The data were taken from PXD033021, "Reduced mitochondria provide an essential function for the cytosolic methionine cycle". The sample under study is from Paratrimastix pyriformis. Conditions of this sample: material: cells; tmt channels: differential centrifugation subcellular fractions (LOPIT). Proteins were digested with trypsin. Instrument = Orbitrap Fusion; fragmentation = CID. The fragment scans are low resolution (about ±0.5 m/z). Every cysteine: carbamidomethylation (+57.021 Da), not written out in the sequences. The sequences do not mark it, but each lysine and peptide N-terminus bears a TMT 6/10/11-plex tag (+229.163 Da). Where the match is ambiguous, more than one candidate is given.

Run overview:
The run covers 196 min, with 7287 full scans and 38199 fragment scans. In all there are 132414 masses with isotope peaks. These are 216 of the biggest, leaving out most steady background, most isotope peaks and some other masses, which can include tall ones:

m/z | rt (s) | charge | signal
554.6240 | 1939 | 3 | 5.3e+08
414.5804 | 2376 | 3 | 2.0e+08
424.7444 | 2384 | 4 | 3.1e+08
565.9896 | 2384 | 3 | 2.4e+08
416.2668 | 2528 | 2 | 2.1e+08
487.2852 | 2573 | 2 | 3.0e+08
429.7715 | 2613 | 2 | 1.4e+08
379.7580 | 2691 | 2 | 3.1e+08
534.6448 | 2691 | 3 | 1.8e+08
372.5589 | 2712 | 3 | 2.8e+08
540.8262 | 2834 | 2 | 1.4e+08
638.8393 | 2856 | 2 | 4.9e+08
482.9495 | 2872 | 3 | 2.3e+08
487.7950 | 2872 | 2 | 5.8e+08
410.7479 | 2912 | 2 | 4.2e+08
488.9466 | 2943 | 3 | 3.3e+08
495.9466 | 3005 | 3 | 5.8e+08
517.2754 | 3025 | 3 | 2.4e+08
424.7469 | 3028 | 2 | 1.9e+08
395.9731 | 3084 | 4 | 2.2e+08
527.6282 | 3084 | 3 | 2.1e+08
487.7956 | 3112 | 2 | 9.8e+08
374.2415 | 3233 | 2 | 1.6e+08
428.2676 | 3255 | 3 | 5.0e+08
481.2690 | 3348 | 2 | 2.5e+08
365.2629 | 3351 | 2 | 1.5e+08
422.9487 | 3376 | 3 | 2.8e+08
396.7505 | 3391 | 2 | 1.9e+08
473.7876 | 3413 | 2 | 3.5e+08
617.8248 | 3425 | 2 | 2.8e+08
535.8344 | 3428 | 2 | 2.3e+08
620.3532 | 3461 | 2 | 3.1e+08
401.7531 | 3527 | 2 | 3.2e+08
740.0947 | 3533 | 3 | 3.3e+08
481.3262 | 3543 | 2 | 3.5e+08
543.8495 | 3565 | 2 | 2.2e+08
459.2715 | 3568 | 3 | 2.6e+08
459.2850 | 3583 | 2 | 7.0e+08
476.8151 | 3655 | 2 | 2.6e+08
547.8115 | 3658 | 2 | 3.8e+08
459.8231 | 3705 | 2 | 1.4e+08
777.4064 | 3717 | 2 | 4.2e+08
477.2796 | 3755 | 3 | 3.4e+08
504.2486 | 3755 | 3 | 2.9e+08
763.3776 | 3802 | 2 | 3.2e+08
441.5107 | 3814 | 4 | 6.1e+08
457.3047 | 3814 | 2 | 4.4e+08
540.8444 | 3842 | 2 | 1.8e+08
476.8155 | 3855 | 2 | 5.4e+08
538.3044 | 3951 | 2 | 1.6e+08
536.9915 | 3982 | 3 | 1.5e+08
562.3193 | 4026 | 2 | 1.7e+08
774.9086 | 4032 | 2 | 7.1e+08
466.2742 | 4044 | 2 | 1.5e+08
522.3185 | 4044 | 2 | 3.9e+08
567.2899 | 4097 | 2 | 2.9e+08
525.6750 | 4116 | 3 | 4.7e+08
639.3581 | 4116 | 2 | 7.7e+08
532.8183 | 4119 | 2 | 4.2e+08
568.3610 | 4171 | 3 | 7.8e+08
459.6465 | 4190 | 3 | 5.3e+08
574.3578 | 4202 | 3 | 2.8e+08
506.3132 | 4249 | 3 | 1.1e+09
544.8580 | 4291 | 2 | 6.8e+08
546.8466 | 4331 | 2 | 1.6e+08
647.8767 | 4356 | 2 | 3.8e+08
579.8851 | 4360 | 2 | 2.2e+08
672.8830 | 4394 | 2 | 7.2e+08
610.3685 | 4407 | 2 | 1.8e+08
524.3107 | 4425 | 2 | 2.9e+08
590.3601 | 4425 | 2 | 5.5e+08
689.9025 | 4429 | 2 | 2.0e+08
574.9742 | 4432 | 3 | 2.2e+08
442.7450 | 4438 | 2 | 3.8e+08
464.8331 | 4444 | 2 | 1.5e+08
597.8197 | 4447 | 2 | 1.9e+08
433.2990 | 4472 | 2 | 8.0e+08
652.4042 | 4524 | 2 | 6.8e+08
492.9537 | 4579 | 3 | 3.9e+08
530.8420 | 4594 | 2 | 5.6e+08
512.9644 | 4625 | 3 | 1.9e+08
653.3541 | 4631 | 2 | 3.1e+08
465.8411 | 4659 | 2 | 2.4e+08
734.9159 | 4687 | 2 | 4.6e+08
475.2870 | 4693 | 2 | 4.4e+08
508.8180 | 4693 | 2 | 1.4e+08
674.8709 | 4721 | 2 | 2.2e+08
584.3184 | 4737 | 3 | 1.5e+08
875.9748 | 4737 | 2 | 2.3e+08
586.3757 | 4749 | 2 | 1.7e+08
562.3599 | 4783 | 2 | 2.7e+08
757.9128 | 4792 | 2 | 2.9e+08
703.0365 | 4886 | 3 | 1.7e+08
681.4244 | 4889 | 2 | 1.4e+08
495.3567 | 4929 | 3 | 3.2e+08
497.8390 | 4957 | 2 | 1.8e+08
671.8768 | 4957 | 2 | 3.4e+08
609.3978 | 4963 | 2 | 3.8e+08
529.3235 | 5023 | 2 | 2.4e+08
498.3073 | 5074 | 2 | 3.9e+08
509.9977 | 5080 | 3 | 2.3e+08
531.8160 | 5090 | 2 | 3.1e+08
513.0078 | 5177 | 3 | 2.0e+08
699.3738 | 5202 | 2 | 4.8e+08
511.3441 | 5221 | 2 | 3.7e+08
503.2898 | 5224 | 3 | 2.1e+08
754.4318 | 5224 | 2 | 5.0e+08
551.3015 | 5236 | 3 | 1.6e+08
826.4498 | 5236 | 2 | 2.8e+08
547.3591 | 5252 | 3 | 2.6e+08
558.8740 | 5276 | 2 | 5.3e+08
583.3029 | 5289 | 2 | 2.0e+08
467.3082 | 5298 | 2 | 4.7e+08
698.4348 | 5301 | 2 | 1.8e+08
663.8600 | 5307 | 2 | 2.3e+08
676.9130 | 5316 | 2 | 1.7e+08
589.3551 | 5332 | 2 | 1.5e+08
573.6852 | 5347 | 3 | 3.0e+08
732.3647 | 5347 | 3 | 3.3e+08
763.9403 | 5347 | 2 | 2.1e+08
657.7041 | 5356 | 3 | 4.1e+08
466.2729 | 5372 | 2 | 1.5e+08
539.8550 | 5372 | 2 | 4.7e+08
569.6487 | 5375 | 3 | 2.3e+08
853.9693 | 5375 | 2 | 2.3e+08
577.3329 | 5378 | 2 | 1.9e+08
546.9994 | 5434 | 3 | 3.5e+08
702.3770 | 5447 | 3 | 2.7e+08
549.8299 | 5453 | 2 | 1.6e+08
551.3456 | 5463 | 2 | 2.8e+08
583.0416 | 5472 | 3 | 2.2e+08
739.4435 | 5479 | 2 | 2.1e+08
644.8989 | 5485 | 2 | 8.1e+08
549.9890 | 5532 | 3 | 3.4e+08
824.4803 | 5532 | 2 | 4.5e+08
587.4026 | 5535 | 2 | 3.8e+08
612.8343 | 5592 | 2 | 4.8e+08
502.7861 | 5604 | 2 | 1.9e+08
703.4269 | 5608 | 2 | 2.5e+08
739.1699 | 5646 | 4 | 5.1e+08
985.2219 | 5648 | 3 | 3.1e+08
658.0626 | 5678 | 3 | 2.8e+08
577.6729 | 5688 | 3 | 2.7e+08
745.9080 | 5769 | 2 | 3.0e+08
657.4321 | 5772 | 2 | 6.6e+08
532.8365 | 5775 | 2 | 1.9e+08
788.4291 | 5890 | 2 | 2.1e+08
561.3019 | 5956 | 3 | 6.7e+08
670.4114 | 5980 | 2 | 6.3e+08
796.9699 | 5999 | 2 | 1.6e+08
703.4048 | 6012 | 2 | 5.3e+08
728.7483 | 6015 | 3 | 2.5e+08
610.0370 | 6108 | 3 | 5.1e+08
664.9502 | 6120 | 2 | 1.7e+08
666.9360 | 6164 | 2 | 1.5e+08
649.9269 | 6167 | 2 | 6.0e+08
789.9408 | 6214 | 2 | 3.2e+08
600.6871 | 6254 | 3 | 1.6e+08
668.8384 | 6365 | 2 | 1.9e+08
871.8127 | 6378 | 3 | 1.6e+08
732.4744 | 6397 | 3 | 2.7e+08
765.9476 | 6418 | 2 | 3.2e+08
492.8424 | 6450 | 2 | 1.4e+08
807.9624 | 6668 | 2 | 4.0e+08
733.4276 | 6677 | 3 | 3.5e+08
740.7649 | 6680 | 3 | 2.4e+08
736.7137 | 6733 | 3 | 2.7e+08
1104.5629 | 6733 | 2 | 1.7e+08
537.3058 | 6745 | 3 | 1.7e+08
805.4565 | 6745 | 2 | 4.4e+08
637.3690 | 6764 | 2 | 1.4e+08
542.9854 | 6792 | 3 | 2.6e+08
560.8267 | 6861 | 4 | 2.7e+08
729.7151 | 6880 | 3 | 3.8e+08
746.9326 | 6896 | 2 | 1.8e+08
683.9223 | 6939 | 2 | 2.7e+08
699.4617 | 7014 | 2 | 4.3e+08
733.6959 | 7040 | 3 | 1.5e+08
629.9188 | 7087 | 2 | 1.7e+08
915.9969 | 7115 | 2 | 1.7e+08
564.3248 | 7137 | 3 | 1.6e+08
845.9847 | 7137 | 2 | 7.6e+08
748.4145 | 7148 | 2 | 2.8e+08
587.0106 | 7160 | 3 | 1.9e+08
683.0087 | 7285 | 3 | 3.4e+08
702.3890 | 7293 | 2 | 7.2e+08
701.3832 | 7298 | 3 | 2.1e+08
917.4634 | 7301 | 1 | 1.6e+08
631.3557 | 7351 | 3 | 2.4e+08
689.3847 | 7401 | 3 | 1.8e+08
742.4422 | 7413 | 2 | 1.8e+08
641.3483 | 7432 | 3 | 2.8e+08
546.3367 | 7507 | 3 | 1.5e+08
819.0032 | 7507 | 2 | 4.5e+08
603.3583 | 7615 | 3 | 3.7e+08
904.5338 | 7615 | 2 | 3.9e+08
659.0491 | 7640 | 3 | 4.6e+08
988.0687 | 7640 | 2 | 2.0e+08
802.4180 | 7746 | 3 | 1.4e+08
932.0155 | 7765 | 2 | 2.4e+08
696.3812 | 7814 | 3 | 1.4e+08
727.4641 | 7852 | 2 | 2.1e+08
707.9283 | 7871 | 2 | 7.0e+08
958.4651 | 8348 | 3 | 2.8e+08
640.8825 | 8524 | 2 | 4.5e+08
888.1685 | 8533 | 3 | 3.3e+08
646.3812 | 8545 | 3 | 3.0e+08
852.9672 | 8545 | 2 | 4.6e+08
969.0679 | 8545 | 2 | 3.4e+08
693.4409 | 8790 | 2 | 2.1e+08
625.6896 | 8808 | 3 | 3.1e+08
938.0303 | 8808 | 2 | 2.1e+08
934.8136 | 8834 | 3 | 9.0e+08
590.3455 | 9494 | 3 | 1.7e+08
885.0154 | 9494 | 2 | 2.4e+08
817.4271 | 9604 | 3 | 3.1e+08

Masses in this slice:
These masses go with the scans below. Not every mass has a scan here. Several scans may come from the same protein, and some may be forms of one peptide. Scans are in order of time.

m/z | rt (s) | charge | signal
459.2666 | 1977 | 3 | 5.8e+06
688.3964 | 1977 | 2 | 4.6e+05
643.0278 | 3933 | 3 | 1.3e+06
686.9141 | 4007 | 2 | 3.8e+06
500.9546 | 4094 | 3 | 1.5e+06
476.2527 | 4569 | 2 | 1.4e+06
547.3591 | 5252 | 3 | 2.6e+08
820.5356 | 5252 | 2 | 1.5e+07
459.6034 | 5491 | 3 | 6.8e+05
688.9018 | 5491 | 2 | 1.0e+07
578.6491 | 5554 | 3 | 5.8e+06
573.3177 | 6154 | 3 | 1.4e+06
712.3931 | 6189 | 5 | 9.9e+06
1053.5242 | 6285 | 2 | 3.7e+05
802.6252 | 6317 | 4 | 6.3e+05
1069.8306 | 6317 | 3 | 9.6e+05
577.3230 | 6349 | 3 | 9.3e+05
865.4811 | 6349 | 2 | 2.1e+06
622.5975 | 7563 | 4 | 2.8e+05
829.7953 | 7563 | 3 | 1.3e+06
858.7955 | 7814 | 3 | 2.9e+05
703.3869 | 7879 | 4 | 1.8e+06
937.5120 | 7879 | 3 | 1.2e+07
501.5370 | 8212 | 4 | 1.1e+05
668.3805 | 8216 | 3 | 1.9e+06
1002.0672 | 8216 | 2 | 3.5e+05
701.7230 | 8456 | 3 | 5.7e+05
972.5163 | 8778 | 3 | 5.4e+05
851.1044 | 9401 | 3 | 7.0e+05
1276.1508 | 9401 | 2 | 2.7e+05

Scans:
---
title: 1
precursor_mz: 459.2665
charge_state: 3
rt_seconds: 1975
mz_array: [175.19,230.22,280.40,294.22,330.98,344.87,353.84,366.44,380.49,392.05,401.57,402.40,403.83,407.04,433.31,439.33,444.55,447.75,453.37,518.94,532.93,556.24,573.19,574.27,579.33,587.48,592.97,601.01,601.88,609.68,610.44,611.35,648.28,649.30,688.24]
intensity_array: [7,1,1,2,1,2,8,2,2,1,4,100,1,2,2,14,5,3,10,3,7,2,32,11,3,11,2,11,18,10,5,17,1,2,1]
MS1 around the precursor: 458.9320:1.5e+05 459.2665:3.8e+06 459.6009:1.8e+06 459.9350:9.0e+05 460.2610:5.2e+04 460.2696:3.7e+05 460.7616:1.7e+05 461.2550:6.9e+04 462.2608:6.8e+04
Explained peaks:
- y1+, 175.19
- y4+, 573.19
- b1+, 587.48
- b3++, 402.40
- b5++, 532.93
- b6+++, 401.57
- precursor-H2O+++, 453.37
- y4+ isotope, 574.27
Best match: KTN[Deamidated]NFHR
Chance of being right: 0.95
Could also be: KTNN[Deamidated]FHR (0.05)

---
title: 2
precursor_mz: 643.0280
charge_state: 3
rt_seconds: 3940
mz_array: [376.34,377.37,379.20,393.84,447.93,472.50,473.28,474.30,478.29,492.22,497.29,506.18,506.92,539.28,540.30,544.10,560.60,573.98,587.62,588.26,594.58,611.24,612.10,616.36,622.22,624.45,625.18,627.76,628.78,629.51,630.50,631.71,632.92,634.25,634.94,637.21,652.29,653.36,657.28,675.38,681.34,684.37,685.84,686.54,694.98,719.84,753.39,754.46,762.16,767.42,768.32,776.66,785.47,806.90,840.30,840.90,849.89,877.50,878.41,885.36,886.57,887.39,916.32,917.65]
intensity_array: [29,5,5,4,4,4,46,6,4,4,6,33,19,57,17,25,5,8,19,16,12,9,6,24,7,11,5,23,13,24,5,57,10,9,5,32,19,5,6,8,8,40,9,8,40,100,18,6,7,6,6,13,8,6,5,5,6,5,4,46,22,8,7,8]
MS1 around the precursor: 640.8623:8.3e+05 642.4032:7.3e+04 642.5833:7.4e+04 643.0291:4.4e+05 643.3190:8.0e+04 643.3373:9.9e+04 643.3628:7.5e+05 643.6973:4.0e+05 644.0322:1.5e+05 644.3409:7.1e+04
Explained peaks:
- y1+, 376.34
- y2+, 539.28
- y3+, 652.29
- y4+, 753.39
- b3+, 611.24
- b5+, 785.47
- b7++, 506.18
- b8++, 587.62
- b10++, 694.98
- b11++, 776.66
- b4-NH3+, 681.34
- b9-H2O++, 629.51
- b10-H2O++, 685.84
- precursor-H2O+++, 637.21
- y2+ isotope, 540.30
- y3+ isotope, 653.36
- y4+ isotope, 754.46
Best match: RQPSSPEYTLYK
Chance of being right: 0.99

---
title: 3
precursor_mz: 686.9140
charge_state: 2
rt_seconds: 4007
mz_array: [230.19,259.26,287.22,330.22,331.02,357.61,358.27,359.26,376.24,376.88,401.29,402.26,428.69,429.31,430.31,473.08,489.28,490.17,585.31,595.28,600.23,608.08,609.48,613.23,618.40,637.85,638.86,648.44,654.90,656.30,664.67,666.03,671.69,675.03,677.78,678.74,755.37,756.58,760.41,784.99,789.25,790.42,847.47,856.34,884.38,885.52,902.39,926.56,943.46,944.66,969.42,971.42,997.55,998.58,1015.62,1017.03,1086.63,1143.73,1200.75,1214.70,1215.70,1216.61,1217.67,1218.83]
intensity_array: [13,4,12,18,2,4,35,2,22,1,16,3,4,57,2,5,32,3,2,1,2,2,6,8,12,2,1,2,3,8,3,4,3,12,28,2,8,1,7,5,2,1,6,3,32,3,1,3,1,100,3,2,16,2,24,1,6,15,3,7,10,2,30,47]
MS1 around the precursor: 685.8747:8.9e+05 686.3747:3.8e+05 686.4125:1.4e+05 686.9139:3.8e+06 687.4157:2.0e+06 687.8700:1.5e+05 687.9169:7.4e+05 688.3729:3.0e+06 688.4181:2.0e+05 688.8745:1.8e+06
Explained peaks:
- y1+, 376.24
- y2+, 489.28
- y3+, 618.40
- y5+, 760.41
- y6+, 847.47
- y7+, 944.66
- y8+, 1015.62
- y9+, 1086.63
- b1+, 287.22
- b2+, 358.27
- b3+, 429.31
- b5+, 613.23
- b7+, 755.37
- b8+, 884.38
- b9+, 997.55
- y7-H2O+, 926.56
- a1+, 259.26
- a2+, 330.22
- a3+, 401.29
- a6+, 656.30
- precursor-H2O++, 677.78
- b3+ isotope, 430.31
- y2+ isotope, 490.17
- b8+ isotope, 885.52
Best match: GAAPSAAELK
Chance of being right: 0.99

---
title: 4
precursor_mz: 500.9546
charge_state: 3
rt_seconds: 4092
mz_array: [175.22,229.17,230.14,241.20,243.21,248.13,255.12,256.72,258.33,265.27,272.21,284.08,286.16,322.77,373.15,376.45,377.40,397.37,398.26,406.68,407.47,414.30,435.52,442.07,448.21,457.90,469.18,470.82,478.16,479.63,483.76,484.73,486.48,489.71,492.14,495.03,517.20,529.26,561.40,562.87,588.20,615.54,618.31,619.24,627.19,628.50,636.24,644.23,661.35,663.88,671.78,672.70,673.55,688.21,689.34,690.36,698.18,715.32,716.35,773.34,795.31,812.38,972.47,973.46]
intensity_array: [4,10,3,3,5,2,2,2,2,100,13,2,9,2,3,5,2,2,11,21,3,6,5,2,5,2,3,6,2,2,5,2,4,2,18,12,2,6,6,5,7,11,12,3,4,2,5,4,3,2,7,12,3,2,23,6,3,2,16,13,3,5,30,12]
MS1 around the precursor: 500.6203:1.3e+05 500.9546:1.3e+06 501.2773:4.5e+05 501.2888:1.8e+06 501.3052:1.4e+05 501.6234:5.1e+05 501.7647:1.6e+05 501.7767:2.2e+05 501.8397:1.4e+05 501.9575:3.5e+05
Explained peaks:
- y2+, 272.21
- y4+, 529.26
- y4++, 265.27
- y5+, 644.23
- y6+, 715.32
- y7+, 812.38
- y7++, 406.68
- y9++, 470.82
- y11++, 562.87
- b2+, 448.21
- b3+, 561.40
- b4+, 618.31
- b5+, 689.34
- b8+, 972.47
- b10++, 615.54
- b11++, 663.88
- precursor-H2O+++, 495.03
- b4+ isotope, 619.24
- b5+ isotope, 690.36
- b8+ isotope, 973.46
Best match: FAIGAPADTRPR
Chance of being right: 0.99

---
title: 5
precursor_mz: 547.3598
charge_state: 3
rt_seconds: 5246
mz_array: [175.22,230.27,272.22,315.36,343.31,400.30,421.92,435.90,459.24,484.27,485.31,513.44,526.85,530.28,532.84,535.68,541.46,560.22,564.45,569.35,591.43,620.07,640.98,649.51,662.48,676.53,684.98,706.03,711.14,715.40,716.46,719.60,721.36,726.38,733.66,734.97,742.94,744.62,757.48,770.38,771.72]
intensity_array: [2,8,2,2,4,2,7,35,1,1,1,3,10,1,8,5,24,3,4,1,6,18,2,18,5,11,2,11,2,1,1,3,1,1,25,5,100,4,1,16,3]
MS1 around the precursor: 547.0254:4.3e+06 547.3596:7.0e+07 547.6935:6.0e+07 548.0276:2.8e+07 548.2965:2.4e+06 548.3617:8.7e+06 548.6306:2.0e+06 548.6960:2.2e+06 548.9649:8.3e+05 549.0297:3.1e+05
Explained peaks:
- y1+, 175.22
- y4++, 230.27
- y5+, 560.22
- y7+, 770.38
- y8++, 564.45
- y10++, 649.51
- b1+, 343.31
- b3+, 513.44
- b4++, 435.90
- b7++, 591.43
- b8++, 620.07
- b9++, 676.53
- b10++, 733.66
- a1+, 315.36
Best match: LGLKPITGINR
Chance of being right: 0.99

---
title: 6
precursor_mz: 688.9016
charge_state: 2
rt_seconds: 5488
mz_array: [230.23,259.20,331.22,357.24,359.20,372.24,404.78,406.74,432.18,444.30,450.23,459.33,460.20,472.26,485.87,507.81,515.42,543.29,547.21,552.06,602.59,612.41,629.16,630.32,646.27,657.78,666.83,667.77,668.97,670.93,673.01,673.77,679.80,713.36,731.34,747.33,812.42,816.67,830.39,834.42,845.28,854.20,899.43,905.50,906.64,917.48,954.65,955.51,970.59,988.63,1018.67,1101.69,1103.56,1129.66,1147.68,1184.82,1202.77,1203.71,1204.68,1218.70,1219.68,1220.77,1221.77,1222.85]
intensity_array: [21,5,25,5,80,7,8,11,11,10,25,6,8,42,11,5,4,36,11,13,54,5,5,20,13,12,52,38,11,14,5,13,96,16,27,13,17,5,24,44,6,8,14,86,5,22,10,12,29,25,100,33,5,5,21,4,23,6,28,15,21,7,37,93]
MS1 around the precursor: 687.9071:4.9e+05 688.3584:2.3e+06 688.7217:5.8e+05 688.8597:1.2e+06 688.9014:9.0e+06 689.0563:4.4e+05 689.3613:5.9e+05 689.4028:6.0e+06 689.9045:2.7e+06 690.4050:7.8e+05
Explained peaks:
- y4+, 460.20
- y5+, 547.21
- y6+, 646.27
- y7+, 747.33
- y8+, 834.42
- y9+, 905.50
- y10+, 1018.67
- b1+, 359.20
- b2+, 472.26
- b3+, 543.29
- b4+, 630.32
- b5+, 731.34
- b6+, 830.39
- b7+, 917.48
- b8+, 988.63
- b9+, 1101.69
- b10+, 1202.77
- y2-NH3+, 259.20
- y3-NH3+, 372.24
- b4-H2O+, 612.41
- b5-H2O+, 713.36
- b6-H2O+, 812.42
- b7-H2O+, 899.43
- b8-H2O+, 970.59
- a1+, 331.22
- a2+, 444.30
- a3+, 515.42
- precursor-H2O++, 679.80
- y9+ isotope, 906.64
- b10+ isotope, 1203.71
Best match: EIASTVSALTR
Chance of being right: 0.99

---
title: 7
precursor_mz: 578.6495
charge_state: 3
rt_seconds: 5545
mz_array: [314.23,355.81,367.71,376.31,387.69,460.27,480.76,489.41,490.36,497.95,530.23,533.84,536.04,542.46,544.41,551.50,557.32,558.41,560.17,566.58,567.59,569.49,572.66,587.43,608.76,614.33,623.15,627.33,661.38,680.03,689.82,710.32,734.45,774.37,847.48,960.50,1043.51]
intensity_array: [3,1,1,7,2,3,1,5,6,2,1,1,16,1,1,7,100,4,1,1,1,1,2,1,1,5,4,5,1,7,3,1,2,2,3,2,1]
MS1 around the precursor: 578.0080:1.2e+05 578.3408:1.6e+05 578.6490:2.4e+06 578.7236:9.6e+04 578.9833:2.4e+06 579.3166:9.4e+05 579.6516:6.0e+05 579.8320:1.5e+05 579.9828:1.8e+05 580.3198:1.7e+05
Explained peaks:
- y1+, 376.31
- y2+, 490.36
- y3+, 627.33
- y3++, 314.23
- y4++, 387.69
- b4+, 734.45
- b5+, 847.48
- b8++, 623.15
- b9++, 680.03
Best match: DLEM[Oxidation]LLM[Oxidation]HNK
Chance of being right: 0.99

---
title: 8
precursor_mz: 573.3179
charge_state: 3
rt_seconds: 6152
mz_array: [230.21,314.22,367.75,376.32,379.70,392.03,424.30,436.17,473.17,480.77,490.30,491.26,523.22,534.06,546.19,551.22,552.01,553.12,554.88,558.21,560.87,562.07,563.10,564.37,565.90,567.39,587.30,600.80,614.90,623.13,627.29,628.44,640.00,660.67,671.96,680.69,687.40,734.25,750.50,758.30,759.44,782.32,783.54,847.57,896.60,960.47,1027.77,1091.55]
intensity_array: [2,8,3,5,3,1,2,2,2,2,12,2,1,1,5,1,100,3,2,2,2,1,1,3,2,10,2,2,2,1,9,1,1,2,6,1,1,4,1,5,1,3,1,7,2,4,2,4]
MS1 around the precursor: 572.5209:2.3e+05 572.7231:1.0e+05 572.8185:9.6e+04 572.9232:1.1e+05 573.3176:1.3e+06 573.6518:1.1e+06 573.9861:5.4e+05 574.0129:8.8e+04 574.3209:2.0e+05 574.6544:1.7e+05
Compared with scan 7, this peptide measures about 15.99 Da lighter. The peaks in common include scan 7's b4+, b5+, y1+, y2+, y3+ and y3++. Shifted by that mass, divided by the ion's charge: that scan's b8++ to 614.90, b9++ to 671.96, y4++ to 379.70.
Explained peaks:
- y1+, 376.32
- y2+, 490.30
- y3+, 627.29
- y3++, 314.22
- y4+, 758.30
- y4++, 379.70
- b4+, 734.25
- b5+, 847.57
- b6+, 960.47
- b7+, 1091.55
- b7++, 546.19
- b8++, 614.90
- b9++, 671.96
- precursor-H2O+++, 567.39
- y2+ isotope, 491.26
- y3+ isotope, 628.44
- y4+ isotope, 759.44
Best match: DLEM[Oxidation]LLMHNK
Chance of being right: 0.99

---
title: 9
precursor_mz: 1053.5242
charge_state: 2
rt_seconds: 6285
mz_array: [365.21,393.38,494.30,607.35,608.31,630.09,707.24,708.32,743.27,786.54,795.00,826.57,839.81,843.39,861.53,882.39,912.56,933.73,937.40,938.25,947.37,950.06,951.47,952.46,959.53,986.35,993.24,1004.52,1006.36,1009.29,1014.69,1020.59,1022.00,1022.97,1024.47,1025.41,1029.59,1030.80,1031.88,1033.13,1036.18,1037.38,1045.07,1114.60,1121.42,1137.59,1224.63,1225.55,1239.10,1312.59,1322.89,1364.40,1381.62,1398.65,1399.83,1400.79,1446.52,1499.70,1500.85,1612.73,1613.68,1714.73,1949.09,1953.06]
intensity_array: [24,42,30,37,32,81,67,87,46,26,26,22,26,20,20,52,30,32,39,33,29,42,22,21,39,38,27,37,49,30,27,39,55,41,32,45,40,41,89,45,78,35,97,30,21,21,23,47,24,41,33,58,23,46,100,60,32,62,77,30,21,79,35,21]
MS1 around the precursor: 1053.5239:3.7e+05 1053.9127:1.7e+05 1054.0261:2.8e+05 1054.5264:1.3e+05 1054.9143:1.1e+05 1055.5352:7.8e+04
Explained peaks:
- y6+, 707.24
- y8+, 937.40
- y9+, 1024.47
- y10+, 1137.59
- y11+, 1224.63
- y13+, 1398.65
- y14+, 1499.70
- y15+, 1612.73
- b1+, 393.38
- b2+, 494.30
- b3+, 607.35
- b4+, 708.32
- b6+, 882.39
- b11+, 1399.83
- b7-H2O+, 951.47
- a1+, 365.21
- y13-NH3+ or b11-H2O+, 1381.62
- b11+ isotope, 1400.79
- y15+ isotope, 1613.68
Best match: YTLTSSSLSTECPFGAR
Chance of being right: 0.99

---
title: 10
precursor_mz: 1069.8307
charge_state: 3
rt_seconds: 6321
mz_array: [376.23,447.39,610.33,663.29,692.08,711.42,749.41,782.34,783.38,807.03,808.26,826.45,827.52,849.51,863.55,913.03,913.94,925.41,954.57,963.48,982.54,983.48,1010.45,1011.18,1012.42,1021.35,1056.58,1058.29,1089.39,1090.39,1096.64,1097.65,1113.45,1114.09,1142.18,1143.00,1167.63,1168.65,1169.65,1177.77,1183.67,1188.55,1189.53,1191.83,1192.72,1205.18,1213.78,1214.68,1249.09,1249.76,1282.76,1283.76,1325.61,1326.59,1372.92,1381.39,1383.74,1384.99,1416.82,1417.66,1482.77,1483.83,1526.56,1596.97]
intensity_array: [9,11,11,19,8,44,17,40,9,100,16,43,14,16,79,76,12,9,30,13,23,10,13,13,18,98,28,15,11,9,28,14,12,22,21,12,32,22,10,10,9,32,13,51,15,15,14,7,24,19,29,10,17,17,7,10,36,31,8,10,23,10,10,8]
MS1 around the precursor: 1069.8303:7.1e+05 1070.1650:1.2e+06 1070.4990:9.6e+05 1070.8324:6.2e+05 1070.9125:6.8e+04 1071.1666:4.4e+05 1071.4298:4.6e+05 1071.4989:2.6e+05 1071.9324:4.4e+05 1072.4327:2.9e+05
Explained peaks:
- y1+, 376.23
- y2+, 447.39
- y3+, 610.33
- y4+, 711.42
- y5+, 826.45
- y6+, 925.41
- y7+, 982.54
- y8+, 1096.64
- y9+, 1167.63
- y10+, 1282.76
- y11+, 1383.74
- y12+, 1482.77
- y17++, 1010.45
- y20++, 1213.78
- b4+, 782.34
- b6+, 1089.39
- b7+, 1188.55
- b8+, 1325.61
- b8++, 663.29
- b9++, 692.08
- b10++, 749.41
- b11++, 807.03
- b12++, 863.55
- b13++, 913.03
- b14++, 963.48
- b15++, 1021.35
- b16++, 1056.58
- b17++, 1113.45
- b18++, 1142.18
- b19++, 1191.83
- b20++, 1249.09
- b22++, 1381.39
- b23++, 1416.82
- b14-H2O++, 954.57
- b22-NH3++, 1372.92
- b15-NH3++ or b15-H2O++, 1012.42
- b4+ isotope, 783.38
- y5+ isotope, 827.52
- y7+ isotope, 983.48
- b6+ isotope, 1090.39
- y8+ isotope, 1097.65
- y9+ isotope, 1168.65
- b7+ isotope, 1189.53
- y10+ isotope, 1283.76
- b8+ isotope, 1326.59
- y12+ isotope, 1483.83
Best match: YNCDFCVHGDDIVTDANGVDTYAK
Chance of being right: 0.99

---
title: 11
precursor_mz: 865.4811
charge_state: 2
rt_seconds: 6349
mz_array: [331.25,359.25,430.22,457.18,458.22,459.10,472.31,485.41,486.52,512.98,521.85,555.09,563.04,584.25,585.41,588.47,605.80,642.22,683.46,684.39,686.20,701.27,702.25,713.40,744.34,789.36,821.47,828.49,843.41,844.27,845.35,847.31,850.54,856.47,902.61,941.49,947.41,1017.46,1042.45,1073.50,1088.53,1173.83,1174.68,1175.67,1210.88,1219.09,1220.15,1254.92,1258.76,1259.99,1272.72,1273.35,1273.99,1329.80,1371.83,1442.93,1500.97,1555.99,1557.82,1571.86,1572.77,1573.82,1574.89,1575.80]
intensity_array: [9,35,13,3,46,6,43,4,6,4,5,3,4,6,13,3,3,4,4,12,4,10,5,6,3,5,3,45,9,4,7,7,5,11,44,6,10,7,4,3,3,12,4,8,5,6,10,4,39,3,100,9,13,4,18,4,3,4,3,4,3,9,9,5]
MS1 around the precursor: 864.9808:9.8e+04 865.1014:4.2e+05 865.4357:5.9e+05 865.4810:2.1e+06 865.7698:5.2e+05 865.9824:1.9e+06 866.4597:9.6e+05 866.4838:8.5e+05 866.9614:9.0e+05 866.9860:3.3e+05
Explained peaks:
- y4+, 472.31
- y7+, 789.36
- y8+, 902.61
- y9+, 1017.46
- y10+, 1088.53
- y11+, 1175.67
- y11++, 588.47
- y12+, 1272.72
- y13+, 1371.83
- b1+, 359.25
- b2+, 458.22
- b5+, 713.40
- b6+, 828.49
- b7+, 941.49
- b10+, 1258.76
- b11+, 1329.80
- b12+, 1442.93
- b13+, 1555.99
- a1+, 331.25
- a2+, 430.22
- precursor-H2O++, 856.47
- b2+ isotope, 459.10
Best match: EVPSADLTTDAIIR
Chance of being right: 0.99

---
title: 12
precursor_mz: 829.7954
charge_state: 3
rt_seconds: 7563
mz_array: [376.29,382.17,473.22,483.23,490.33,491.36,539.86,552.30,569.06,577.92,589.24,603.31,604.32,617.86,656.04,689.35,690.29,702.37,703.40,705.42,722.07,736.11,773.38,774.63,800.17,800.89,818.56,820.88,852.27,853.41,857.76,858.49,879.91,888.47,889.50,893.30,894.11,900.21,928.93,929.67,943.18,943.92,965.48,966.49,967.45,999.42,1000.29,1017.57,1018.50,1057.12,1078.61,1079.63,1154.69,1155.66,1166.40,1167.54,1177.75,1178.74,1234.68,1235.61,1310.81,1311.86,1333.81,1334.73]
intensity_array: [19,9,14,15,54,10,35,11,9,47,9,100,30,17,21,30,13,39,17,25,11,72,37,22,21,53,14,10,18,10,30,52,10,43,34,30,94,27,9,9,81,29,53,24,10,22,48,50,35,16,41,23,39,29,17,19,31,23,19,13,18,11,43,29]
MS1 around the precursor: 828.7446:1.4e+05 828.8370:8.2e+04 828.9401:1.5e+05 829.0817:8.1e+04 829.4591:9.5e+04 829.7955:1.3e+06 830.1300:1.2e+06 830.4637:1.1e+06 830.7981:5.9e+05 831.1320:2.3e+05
Explained peaks:
- y1+, 376.29
- y2+, 490.33
- y3+, 603.31
- y4+, 702.37
- y5+, 773.38
- y6+, 888.47
- y7+, 1017.57
- y8+, 1154.69
- y8++, 577.92
- y10+, 1310.81
- y10++, 656.04
- y11++, 705.42
- y13++, 818.56
- y14++, 900.21
- b4+, 689.35
- b5+, 852.27
- b6+, 965.48
- b7+, 1078.61
- b8+, 1177.75
- b9+, 1234.68
- b9++, 617.86
- b10+, 1333.81
- b11++, 736.11
- b12++, 800.89
- b13++, 857.76
- b14++, 893.30
- b15++, 943.18
- y2-NH3+, 473.22
- b16++ or y7-H2O+, 999.42
- y2+ isotope, 491.36
- y3+ isotope, 604.32
- b4+ isotope, 690.29
- y4+ isotope, 703.40
- b5+ isotope, 853.41
- b6+ isotope, 966.49
- y7+ isotope, 1018.50
- b7+ isotope, 1079.63
- y8+ isotope, 1155.66
- b8+ isotope, 1178.74
- b9+ isotope, 1235.61
- y10+ isotope, 1311.86
- b10+ isotope, 1334.73
Best match: ALCDYLIVGVHEDAVLNK
Chance of being right: 0.99

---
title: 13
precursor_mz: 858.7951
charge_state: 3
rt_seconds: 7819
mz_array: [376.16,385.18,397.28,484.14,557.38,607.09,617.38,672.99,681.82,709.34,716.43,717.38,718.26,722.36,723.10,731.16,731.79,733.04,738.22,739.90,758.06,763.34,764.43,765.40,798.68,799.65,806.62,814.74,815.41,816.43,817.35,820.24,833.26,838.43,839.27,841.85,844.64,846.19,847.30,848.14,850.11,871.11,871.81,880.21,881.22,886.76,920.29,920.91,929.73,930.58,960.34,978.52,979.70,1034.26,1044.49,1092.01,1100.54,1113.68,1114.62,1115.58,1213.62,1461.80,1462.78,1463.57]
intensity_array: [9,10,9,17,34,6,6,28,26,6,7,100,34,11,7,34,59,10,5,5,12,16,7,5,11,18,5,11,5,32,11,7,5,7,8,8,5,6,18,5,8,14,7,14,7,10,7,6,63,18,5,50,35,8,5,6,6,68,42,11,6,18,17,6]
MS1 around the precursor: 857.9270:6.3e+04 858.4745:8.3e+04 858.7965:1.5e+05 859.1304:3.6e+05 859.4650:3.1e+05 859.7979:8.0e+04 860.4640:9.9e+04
Explained peaks:
- y1+, 376.16
- y4+, 717.38
- y5+, 816.43
- y8+, 1113.68
- y8++, 557.38
- y9++, 607.09
- b5+, 763.34
- b7+, 978.52
- b10++, 617.38
- b11++, 681.82
- b12+, 1461.80
- b12++, 731.79
- b15++, 880.21
- b16++, 929.73
- b11-H2O++, 672.99
- b15-H2O++, 871.11
- y11++ or b12-H2O++, 722.36
- y4+ isotope, 718.26
- b5+ isotope, 764.43
- y5+ isotope, 817.35
- b7+ isotope, 979.70
- y8+ isotope, 1114.62
- b12+ isotope, 1462.78
Best match: DFSALSQPGTEVPSLVPDEK
Chance of being right: 0.99

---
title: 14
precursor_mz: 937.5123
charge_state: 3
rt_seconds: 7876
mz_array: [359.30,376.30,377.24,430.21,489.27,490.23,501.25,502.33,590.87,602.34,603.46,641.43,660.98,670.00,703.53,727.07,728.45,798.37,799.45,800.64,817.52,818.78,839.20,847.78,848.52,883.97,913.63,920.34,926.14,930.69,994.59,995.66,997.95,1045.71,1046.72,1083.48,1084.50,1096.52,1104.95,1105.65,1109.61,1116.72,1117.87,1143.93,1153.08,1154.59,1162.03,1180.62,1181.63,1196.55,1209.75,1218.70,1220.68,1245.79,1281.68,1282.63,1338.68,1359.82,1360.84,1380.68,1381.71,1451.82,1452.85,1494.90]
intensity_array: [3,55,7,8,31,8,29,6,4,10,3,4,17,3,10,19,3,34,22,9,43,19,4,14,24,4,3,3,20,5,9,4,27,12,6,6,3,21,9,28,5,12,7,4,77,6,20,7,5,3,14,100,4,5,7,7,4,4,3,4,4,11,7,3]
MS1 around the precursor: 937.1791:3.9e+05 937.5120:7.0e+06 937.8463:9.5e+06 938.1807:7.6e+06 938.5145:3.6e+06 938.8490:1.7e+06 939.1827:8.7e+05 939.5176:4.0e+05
Explained peaks:
- y1+, 376.30
- y2+, 489.27
- y3+, 602.34
- y4+, 703.53
- y5+, 817.52
- y6+, 930.69
- y7+, 1045.71
- y8+, 1116.72
- y9+, 1245.79
- y10+, 1359.82
- b2+, 430.21
- b3+, 501.25
- b6+, 798.37
- b8+, 994.59
- b9+, 1109.61
- b10+, 1180.62
- b11+, 1281.68
- b11++, 641.43
- b12+, 1338.68
- b12++, 670.00
- b13+, 1451.82
- b15++, 847.78
- b20++, 1104.95
- b21++, 1162.03
- y6-NH3+, 913.63
- b12-H2O++, 660.98
- b18++ or y17-H2O++, 997.95
- b20-H2O++ or b20-NH3++, 1096.52
- y1+ isotope, 377.24
- y2+ isotope, 490.23
- b3+ isotope, 502.33
- y3+ isotope, 603.46
- b6+ isotope, 799.45
- b8+ isotope, 995.66
- y7+ isotope, 1046.72
- y8+ isotope, 1117.87
- b10+ isotope, 1181.63
- b11+ isotope, 1282.63
- y10+ isotope, 1360.84
- b13+ isotope, 1452.85
Best match: EAAPEAPVDATGLNEADINTLIK
Chance of being right: 0.99

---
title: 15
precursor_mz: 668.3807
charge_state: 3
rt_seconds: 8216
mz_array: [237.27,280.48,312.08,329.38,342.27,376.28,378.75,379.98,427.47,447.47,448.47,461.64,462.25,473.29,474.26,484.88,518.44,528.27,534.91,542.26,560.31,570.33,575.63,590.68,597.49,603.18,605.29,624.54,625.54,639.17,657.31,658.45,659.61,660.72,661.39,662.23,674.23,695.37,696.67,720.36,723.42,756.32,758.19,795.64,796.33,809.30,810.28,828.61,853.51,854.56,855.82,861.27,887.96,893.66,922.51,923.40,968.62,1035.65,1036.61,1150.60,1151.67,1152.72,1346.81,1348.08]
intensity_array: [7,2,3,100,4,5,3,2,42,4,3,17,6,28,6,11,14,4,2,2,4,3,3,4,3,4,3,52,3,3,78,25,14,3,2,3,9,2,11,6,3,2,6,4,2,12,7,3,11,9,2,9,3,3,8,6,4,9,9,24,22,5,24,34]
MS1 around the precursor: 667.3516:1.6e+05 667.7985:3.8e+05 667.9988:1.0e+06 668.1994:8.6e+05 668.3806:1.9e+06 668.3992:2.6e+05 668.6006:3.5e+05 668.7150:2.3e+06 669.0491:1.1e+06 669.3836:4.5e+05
Explained peaks:
- y1+, 376.28
- y2+, 473.29
- y2++, 237.27
- y3+, 560.31
- y4+, 657.31
- y4++, 329.38
- y5++, 378.75
- y6+, 853.51
- y6++, 427.47
- y7+, 968.62
- y7++, 484.88
- b3+, 605.29
- b4+, 662.23
- b5+, 809.30
- b6+, 922.51
- b6++, 461.64
- b7+, 1035.65
- b7++, 518.44
- b8+, 1150.60
- b9++, 624.54
- b10+, 1346.81
- b10++, 674.23
- y3-H2O+, 542.26
- y2+ isotope, 474.26
- y4+ isotope, 658.45
- b5+ isotope, 810.28
- b8+ isotope, 1151.67
Best match: DPYGFILDPVPSPK
Chance of being right: 0.99

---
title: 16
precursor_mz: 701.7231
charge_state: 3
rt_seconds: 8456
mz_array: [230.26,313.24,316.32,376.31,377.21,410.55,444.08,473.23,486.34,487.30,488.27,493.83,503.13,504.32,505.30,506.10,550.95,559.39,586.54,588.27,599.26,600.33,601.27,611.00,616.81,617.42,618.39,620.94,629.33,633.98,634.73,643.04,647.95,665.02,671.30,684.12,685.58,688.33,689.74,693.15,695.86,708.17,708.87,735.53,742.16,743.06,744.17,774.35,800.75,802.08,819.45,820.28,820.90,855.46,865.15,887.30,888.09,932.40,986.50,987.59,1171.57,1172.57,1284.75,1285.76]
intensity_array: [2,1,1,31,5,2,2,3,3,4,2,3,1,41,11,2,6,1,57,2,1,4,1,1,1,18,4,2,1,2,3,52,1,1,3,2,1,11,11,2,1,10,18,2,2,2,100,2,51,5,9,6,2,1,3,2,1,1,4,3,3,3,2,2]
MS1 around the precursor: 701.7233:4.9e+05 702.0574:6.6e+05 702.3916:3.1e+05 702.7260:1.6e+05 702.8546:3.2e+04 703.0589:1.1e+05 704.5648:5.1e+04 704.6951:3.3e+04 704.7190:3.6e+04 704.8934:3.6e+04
Explained peaks:
- y1+, 376.31
- y2+, 504.32
- y3+, 617.42
- y4+, 688.33
- y5+, 819.45
- b2+, 473.23
- b5+, 774.35
- b6+, 887.30
- b7+, 986.50
- b9+, 1171.57
- b9++, 586.54
- b10+, 1284.75
- b10++, 643.04
- b11++, 708.17
- b12++, 744.17
- b13++, 800.75
- y2-H2O+, 486.34
- y2-NH3+, 487.30
- y1+ isotope, 377.21
- y2+ isotope, 505.30
- y3+ isotope, 618.39
- y5+ isotope, 820.28
- b7+ isotope, 987.59
- b10+ isotope, 1285.76
Best match: ENEGDLVNAIMALQK
Chance of being right: 0.99

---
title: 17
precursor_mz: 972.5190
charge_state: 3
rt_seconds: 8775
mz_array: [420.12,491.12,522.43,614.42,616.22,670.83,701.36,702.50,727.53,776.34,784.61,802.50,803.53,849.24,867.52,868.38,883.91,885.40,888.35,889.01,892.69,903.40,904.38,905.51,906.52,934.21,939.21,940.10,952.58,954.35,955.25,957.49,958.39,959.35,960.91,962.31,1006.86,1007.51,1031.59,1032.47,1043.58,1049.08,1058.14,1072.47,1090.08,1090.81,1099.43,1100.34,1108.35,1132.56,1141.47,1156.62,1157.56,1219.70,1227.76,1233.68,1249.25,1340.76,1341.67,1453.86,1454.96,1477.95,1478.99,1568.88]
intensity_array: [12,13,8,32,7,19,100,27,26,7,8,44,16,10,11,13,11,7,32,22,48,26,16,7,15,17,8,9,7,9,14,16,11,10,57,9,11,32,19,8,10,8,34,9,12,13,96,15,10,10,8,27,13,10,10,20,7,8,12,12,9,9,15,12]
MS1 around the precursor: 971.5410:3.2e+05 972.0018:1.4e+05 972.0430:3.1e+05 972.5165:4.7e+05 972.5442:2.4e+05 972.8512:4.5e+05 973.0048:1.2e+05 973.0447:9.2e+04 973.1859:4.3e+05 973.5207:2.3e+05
Explained peaks:
- y4+, 420.12
- y5+, 491.12
- y7+, 701.36
- y8+, 802.50
- y9+, 903.40
- y11+, 1031.59
- y12+, 1132.56
- y13+, 1219.70
- b4+, 616.22
- b5+, 776.34
- b8+, 1043.58
- b8++, 522.43
- b9+, 1156.62
- b10+, 1227.76
- b10++, 614.42
- b11+, 1340.76
- b12+, 1453.86
- b12++, 727.53
- b13+, 1568.88
- b14++, 849.24
- b15++, 892.69
- b18++, 1007.51
- b20++, 1108.35
- y9-H2O+, 885.40
- y10-NH3+, 957.49
- y23-H2O++, 1141.47
- b16-H2O++, 934.21
- y7+ isotope, 702.50
- y8+ isotope, 803.53
- y9+ isotope, 904.38
- y10-NH3+ isotope, 958.39
- y11+ isotope, 1032.47
- b9+ isotope, 1157.56
- b12+ isotope, 1454.96
Best match: TGLDCPVAIALLDQSTGATTPIASGTR
Chance of being right: 0.99

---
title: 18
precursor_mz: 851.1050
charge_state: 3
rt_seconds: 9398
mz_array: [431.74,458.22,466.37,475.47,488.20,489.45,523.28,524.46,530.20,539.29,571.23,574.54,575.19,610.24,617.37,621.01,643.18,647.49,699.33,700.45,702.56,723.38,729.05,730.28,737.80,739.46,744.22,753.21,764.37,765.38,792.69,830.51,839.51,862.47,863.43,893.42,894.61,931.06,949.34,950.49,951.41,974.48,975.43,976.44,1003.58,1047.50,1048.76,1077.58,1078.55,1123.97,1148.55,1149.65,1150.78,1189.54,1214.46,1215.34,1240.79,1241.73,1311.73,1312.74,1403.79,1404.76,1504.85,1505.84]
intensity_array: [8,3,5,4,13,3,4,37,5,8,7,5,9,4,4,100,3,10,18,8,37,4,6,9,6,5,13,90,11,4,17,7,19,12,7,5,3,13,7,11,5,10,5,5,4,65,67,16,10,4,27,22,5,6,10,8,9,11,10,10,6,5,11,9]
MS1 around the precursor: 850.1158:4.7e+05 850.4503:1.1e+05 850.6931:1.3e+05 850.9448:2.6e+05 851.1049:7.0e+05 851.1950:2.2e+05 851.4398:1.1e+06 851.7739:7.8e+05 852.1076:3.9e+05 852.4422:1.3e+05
Explained peaks:
- y4+, 488.20
- y5+, 617.37
- y6+, 764.37
- y7+, 893.42
- y8+, 950.49
- y9++, 524.46
- y10+, 1148.55
- y10++, 575.19
- y11+, 1311.73
- y12++, 737.80
- b2+, 458.22
- b3+, 571.23
- b4+, 699.33
- b5+, 862.47
- b7+, 1077.58
- b7++, 539.29
- b8++, 621.01
- b9+, 1403.79
- b9++, 702.56
- b10+, 1504.85
- b10++, 753.21
- y11-H2O++, 647.49
- y9+ or y17++, 1047.50
- b4+ isotope, 700.45
- y6+ isotope, 765.38
- b5+ isotope, 863.43
- y8+ isotope, 951.41
- b7+ isotope, 1078.55
- y10+ isotope, 1149.65
- y11+ isotope, 1312.74
- b9+ isotope, 1404.76
- b10+ isotope, 1505.84
Best match: DLLQYSQYYTPGEFESLLR
Chance of being right: 0.99

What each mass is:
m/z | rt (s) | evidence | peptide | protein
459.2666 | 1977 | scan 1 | KTN[Deamidated]NFHR (site uncertain) | Ribosomal protein L32 (A0ABQ8UV44)
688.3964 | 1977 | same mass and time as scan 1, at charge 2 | KTN[Deamidated]NFHR (site uncertain) | Ribosomal protein L32 (A0ABQ8UV44)
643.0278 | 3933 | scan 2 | RQPSSPEYTLYK | Exoskeleton protein RP43 (A0ABQ8UP16)
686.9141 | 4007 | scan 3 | GAAPSAAELK | Nascent polypeptide-associated complex subunit alpha (A0ABQ8UHE0)
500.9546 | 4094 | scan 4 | FAIGAPADTRPR | Exoskeleton protein RP43 (A0ABQ8UP16)
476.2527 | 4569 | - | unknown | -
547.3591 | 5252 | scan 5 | LGLKPITGINR | Nascent polypeptide-associated complex subunit alpha (A0ABQ8UHE0)
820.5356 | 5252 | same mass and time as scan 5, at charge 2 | LGLKPITGINR | Nascent polypeptide-associated complex subunit alpha (A0ABQ8UHE0)
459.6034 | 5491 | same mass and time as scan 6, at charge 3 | EIASTVSALTR | Ribosomal protein L32 (A0ABQ8UV44)
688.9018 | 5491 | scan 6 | EIASTVSALTR | Ribosomal protein L32 (A0ABQ8UV44)
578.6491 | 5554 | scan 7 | DLEM[Oxidation]LLM[Oxidation]HNK | Ribosomal protein L32 (A0ABQ8UV44)
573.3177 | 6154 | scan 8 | DLEM[Oxidation]LLMHNK | Ribosomal protein L32 (A0ABQ8UV44)
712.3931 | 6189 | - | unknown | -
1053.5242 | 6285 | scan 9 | YTLTSSSLSTECPFGAR | Exoskeleton protein RP43 (A0ABQ8UP16)
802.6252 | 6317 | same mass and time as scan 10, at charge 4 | YNCDFCVHGDDIVTDANGVDTYAK | ethanolamine-phosphate cytidylyltransferase (A0ABQ8URJ4)
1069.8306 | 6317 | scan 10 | YNCDFCVHGDDIVTDANGVDTYAK | ethanolamine-phosphate cytidylyltransferase (A0ABQ8URJ4)
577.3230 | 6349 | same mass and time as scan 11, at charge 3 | EVPSADLTTDAIIR | ethanolamine-phosphate cytidylyltransferase (A0ABQ8URJ4)
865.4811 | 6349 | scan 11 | EVPSADLTTDAIIR | ethanolamine-phosphate cytidylyltransferase (A0ABQ8URJ4)
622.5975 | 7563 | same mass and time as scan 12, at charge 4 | ALCDYLIVGVHEDAVLNK | ethanolamine-phosphate cytidylyltransferase (A0ABQ8URJ4)
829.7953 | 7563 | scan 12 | ALCDYLIVGVHEDAVLNK | ethanolamine-phosphate cytidylyltransferase (A0ABQ8URJ4)
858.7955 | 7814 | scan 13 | DFSALSQPGTEVPSLVPDEK | Nascent polypeptide-associated complex subunit alpha (A0ABQ8UHE0)
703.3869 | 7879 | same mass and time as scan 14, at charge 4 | EAAPEAPVDATGLNEADINTLIK | Nascent polypeptide-associated complex subunit alpha (A0ABQ8UHE0)
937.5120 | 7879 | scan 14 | EAAPEAPVDATGLNEADINTLIK | Nascent polypeptide-associated complex subunit alpha (A0ABQ8UHE0)
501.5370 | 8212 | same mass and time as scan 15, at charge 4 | DPYGFILDPVPSPK | Growth hormone regulated TBC protein 1 A (A0ABQ8U6H7)
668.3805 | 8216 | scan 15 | DPYGFILDPVPSPK | Growth hormone regulated TBC protein 1 A (A0ABQ8U6H7)
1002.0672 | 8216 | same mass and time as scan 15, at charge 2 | DPYGFILDPVPSPK | Growth hormone regulated TBC protein 1 A (A0ABQ8U6H7)
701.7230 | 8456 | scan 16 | ENEGDLVNAIMALQK | Nascent polypeptide-associated complex subunit alpha (A0ABQ8UHE0)
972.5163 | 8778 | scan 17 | TGLDCPVAIALLDQSTGATTPIASGTR | Exoskeleton protein RP43 (A0ABQ8UP16)
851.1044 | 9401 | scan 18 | DLLQYSQYYTPGEFESLLR | Growth hormone regulated TBC protein 1 A (A0ABQ8U6H7)
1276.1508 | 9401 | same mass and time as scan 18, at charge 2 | DLLQYSQYYTPGEFESLLR | Growth hormone regulated TBC protein 1 A (A0ABQ8U6H7)

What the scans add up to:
- Scans 1, 6, 7 and 8: 3 peptides of Ribosomal protein L32 (PAPYR_203, A0ABQ8UV44). These scans cover residues 8-14, 76-85 and 90-100 of its 127 residues.
- Scans 2, 4, 9 and 17: 4 peptides of Exoskeleton protein RP43 (PAPYR_3581, A0ABQ8UP16). These scans cover residues 1078-1104, 1664-1675, 2014-2025 and 2902-2918 of its 3550 residues.
- Scans 3, 5, 13, 14 and 16: 5 peptides of Nascent polypeptide-associated complex subunit alpha (PAPYR_5623, A0ABQ8UHE0). These scans cover residues 44-53, 70-80, 134-153, 162-184 and 199-213 of its 213 residues.
- Scans 10, 11 and 12: 3 peptides of ethanolamine-phosphate cytidylyltransferase (PAPYR_1898, A0ABQ8URJ4). These scans cover residues 94-117, 231-248 and 349-362 of its 414 residues.
- Scans 15 and 18: 2 peptides of Growth hormone regulated TBC protein 1 A (PAPYR_10206, A0ABQ8U6H7). These scans cover residues 5-18 and 74-92 of its 397 residues.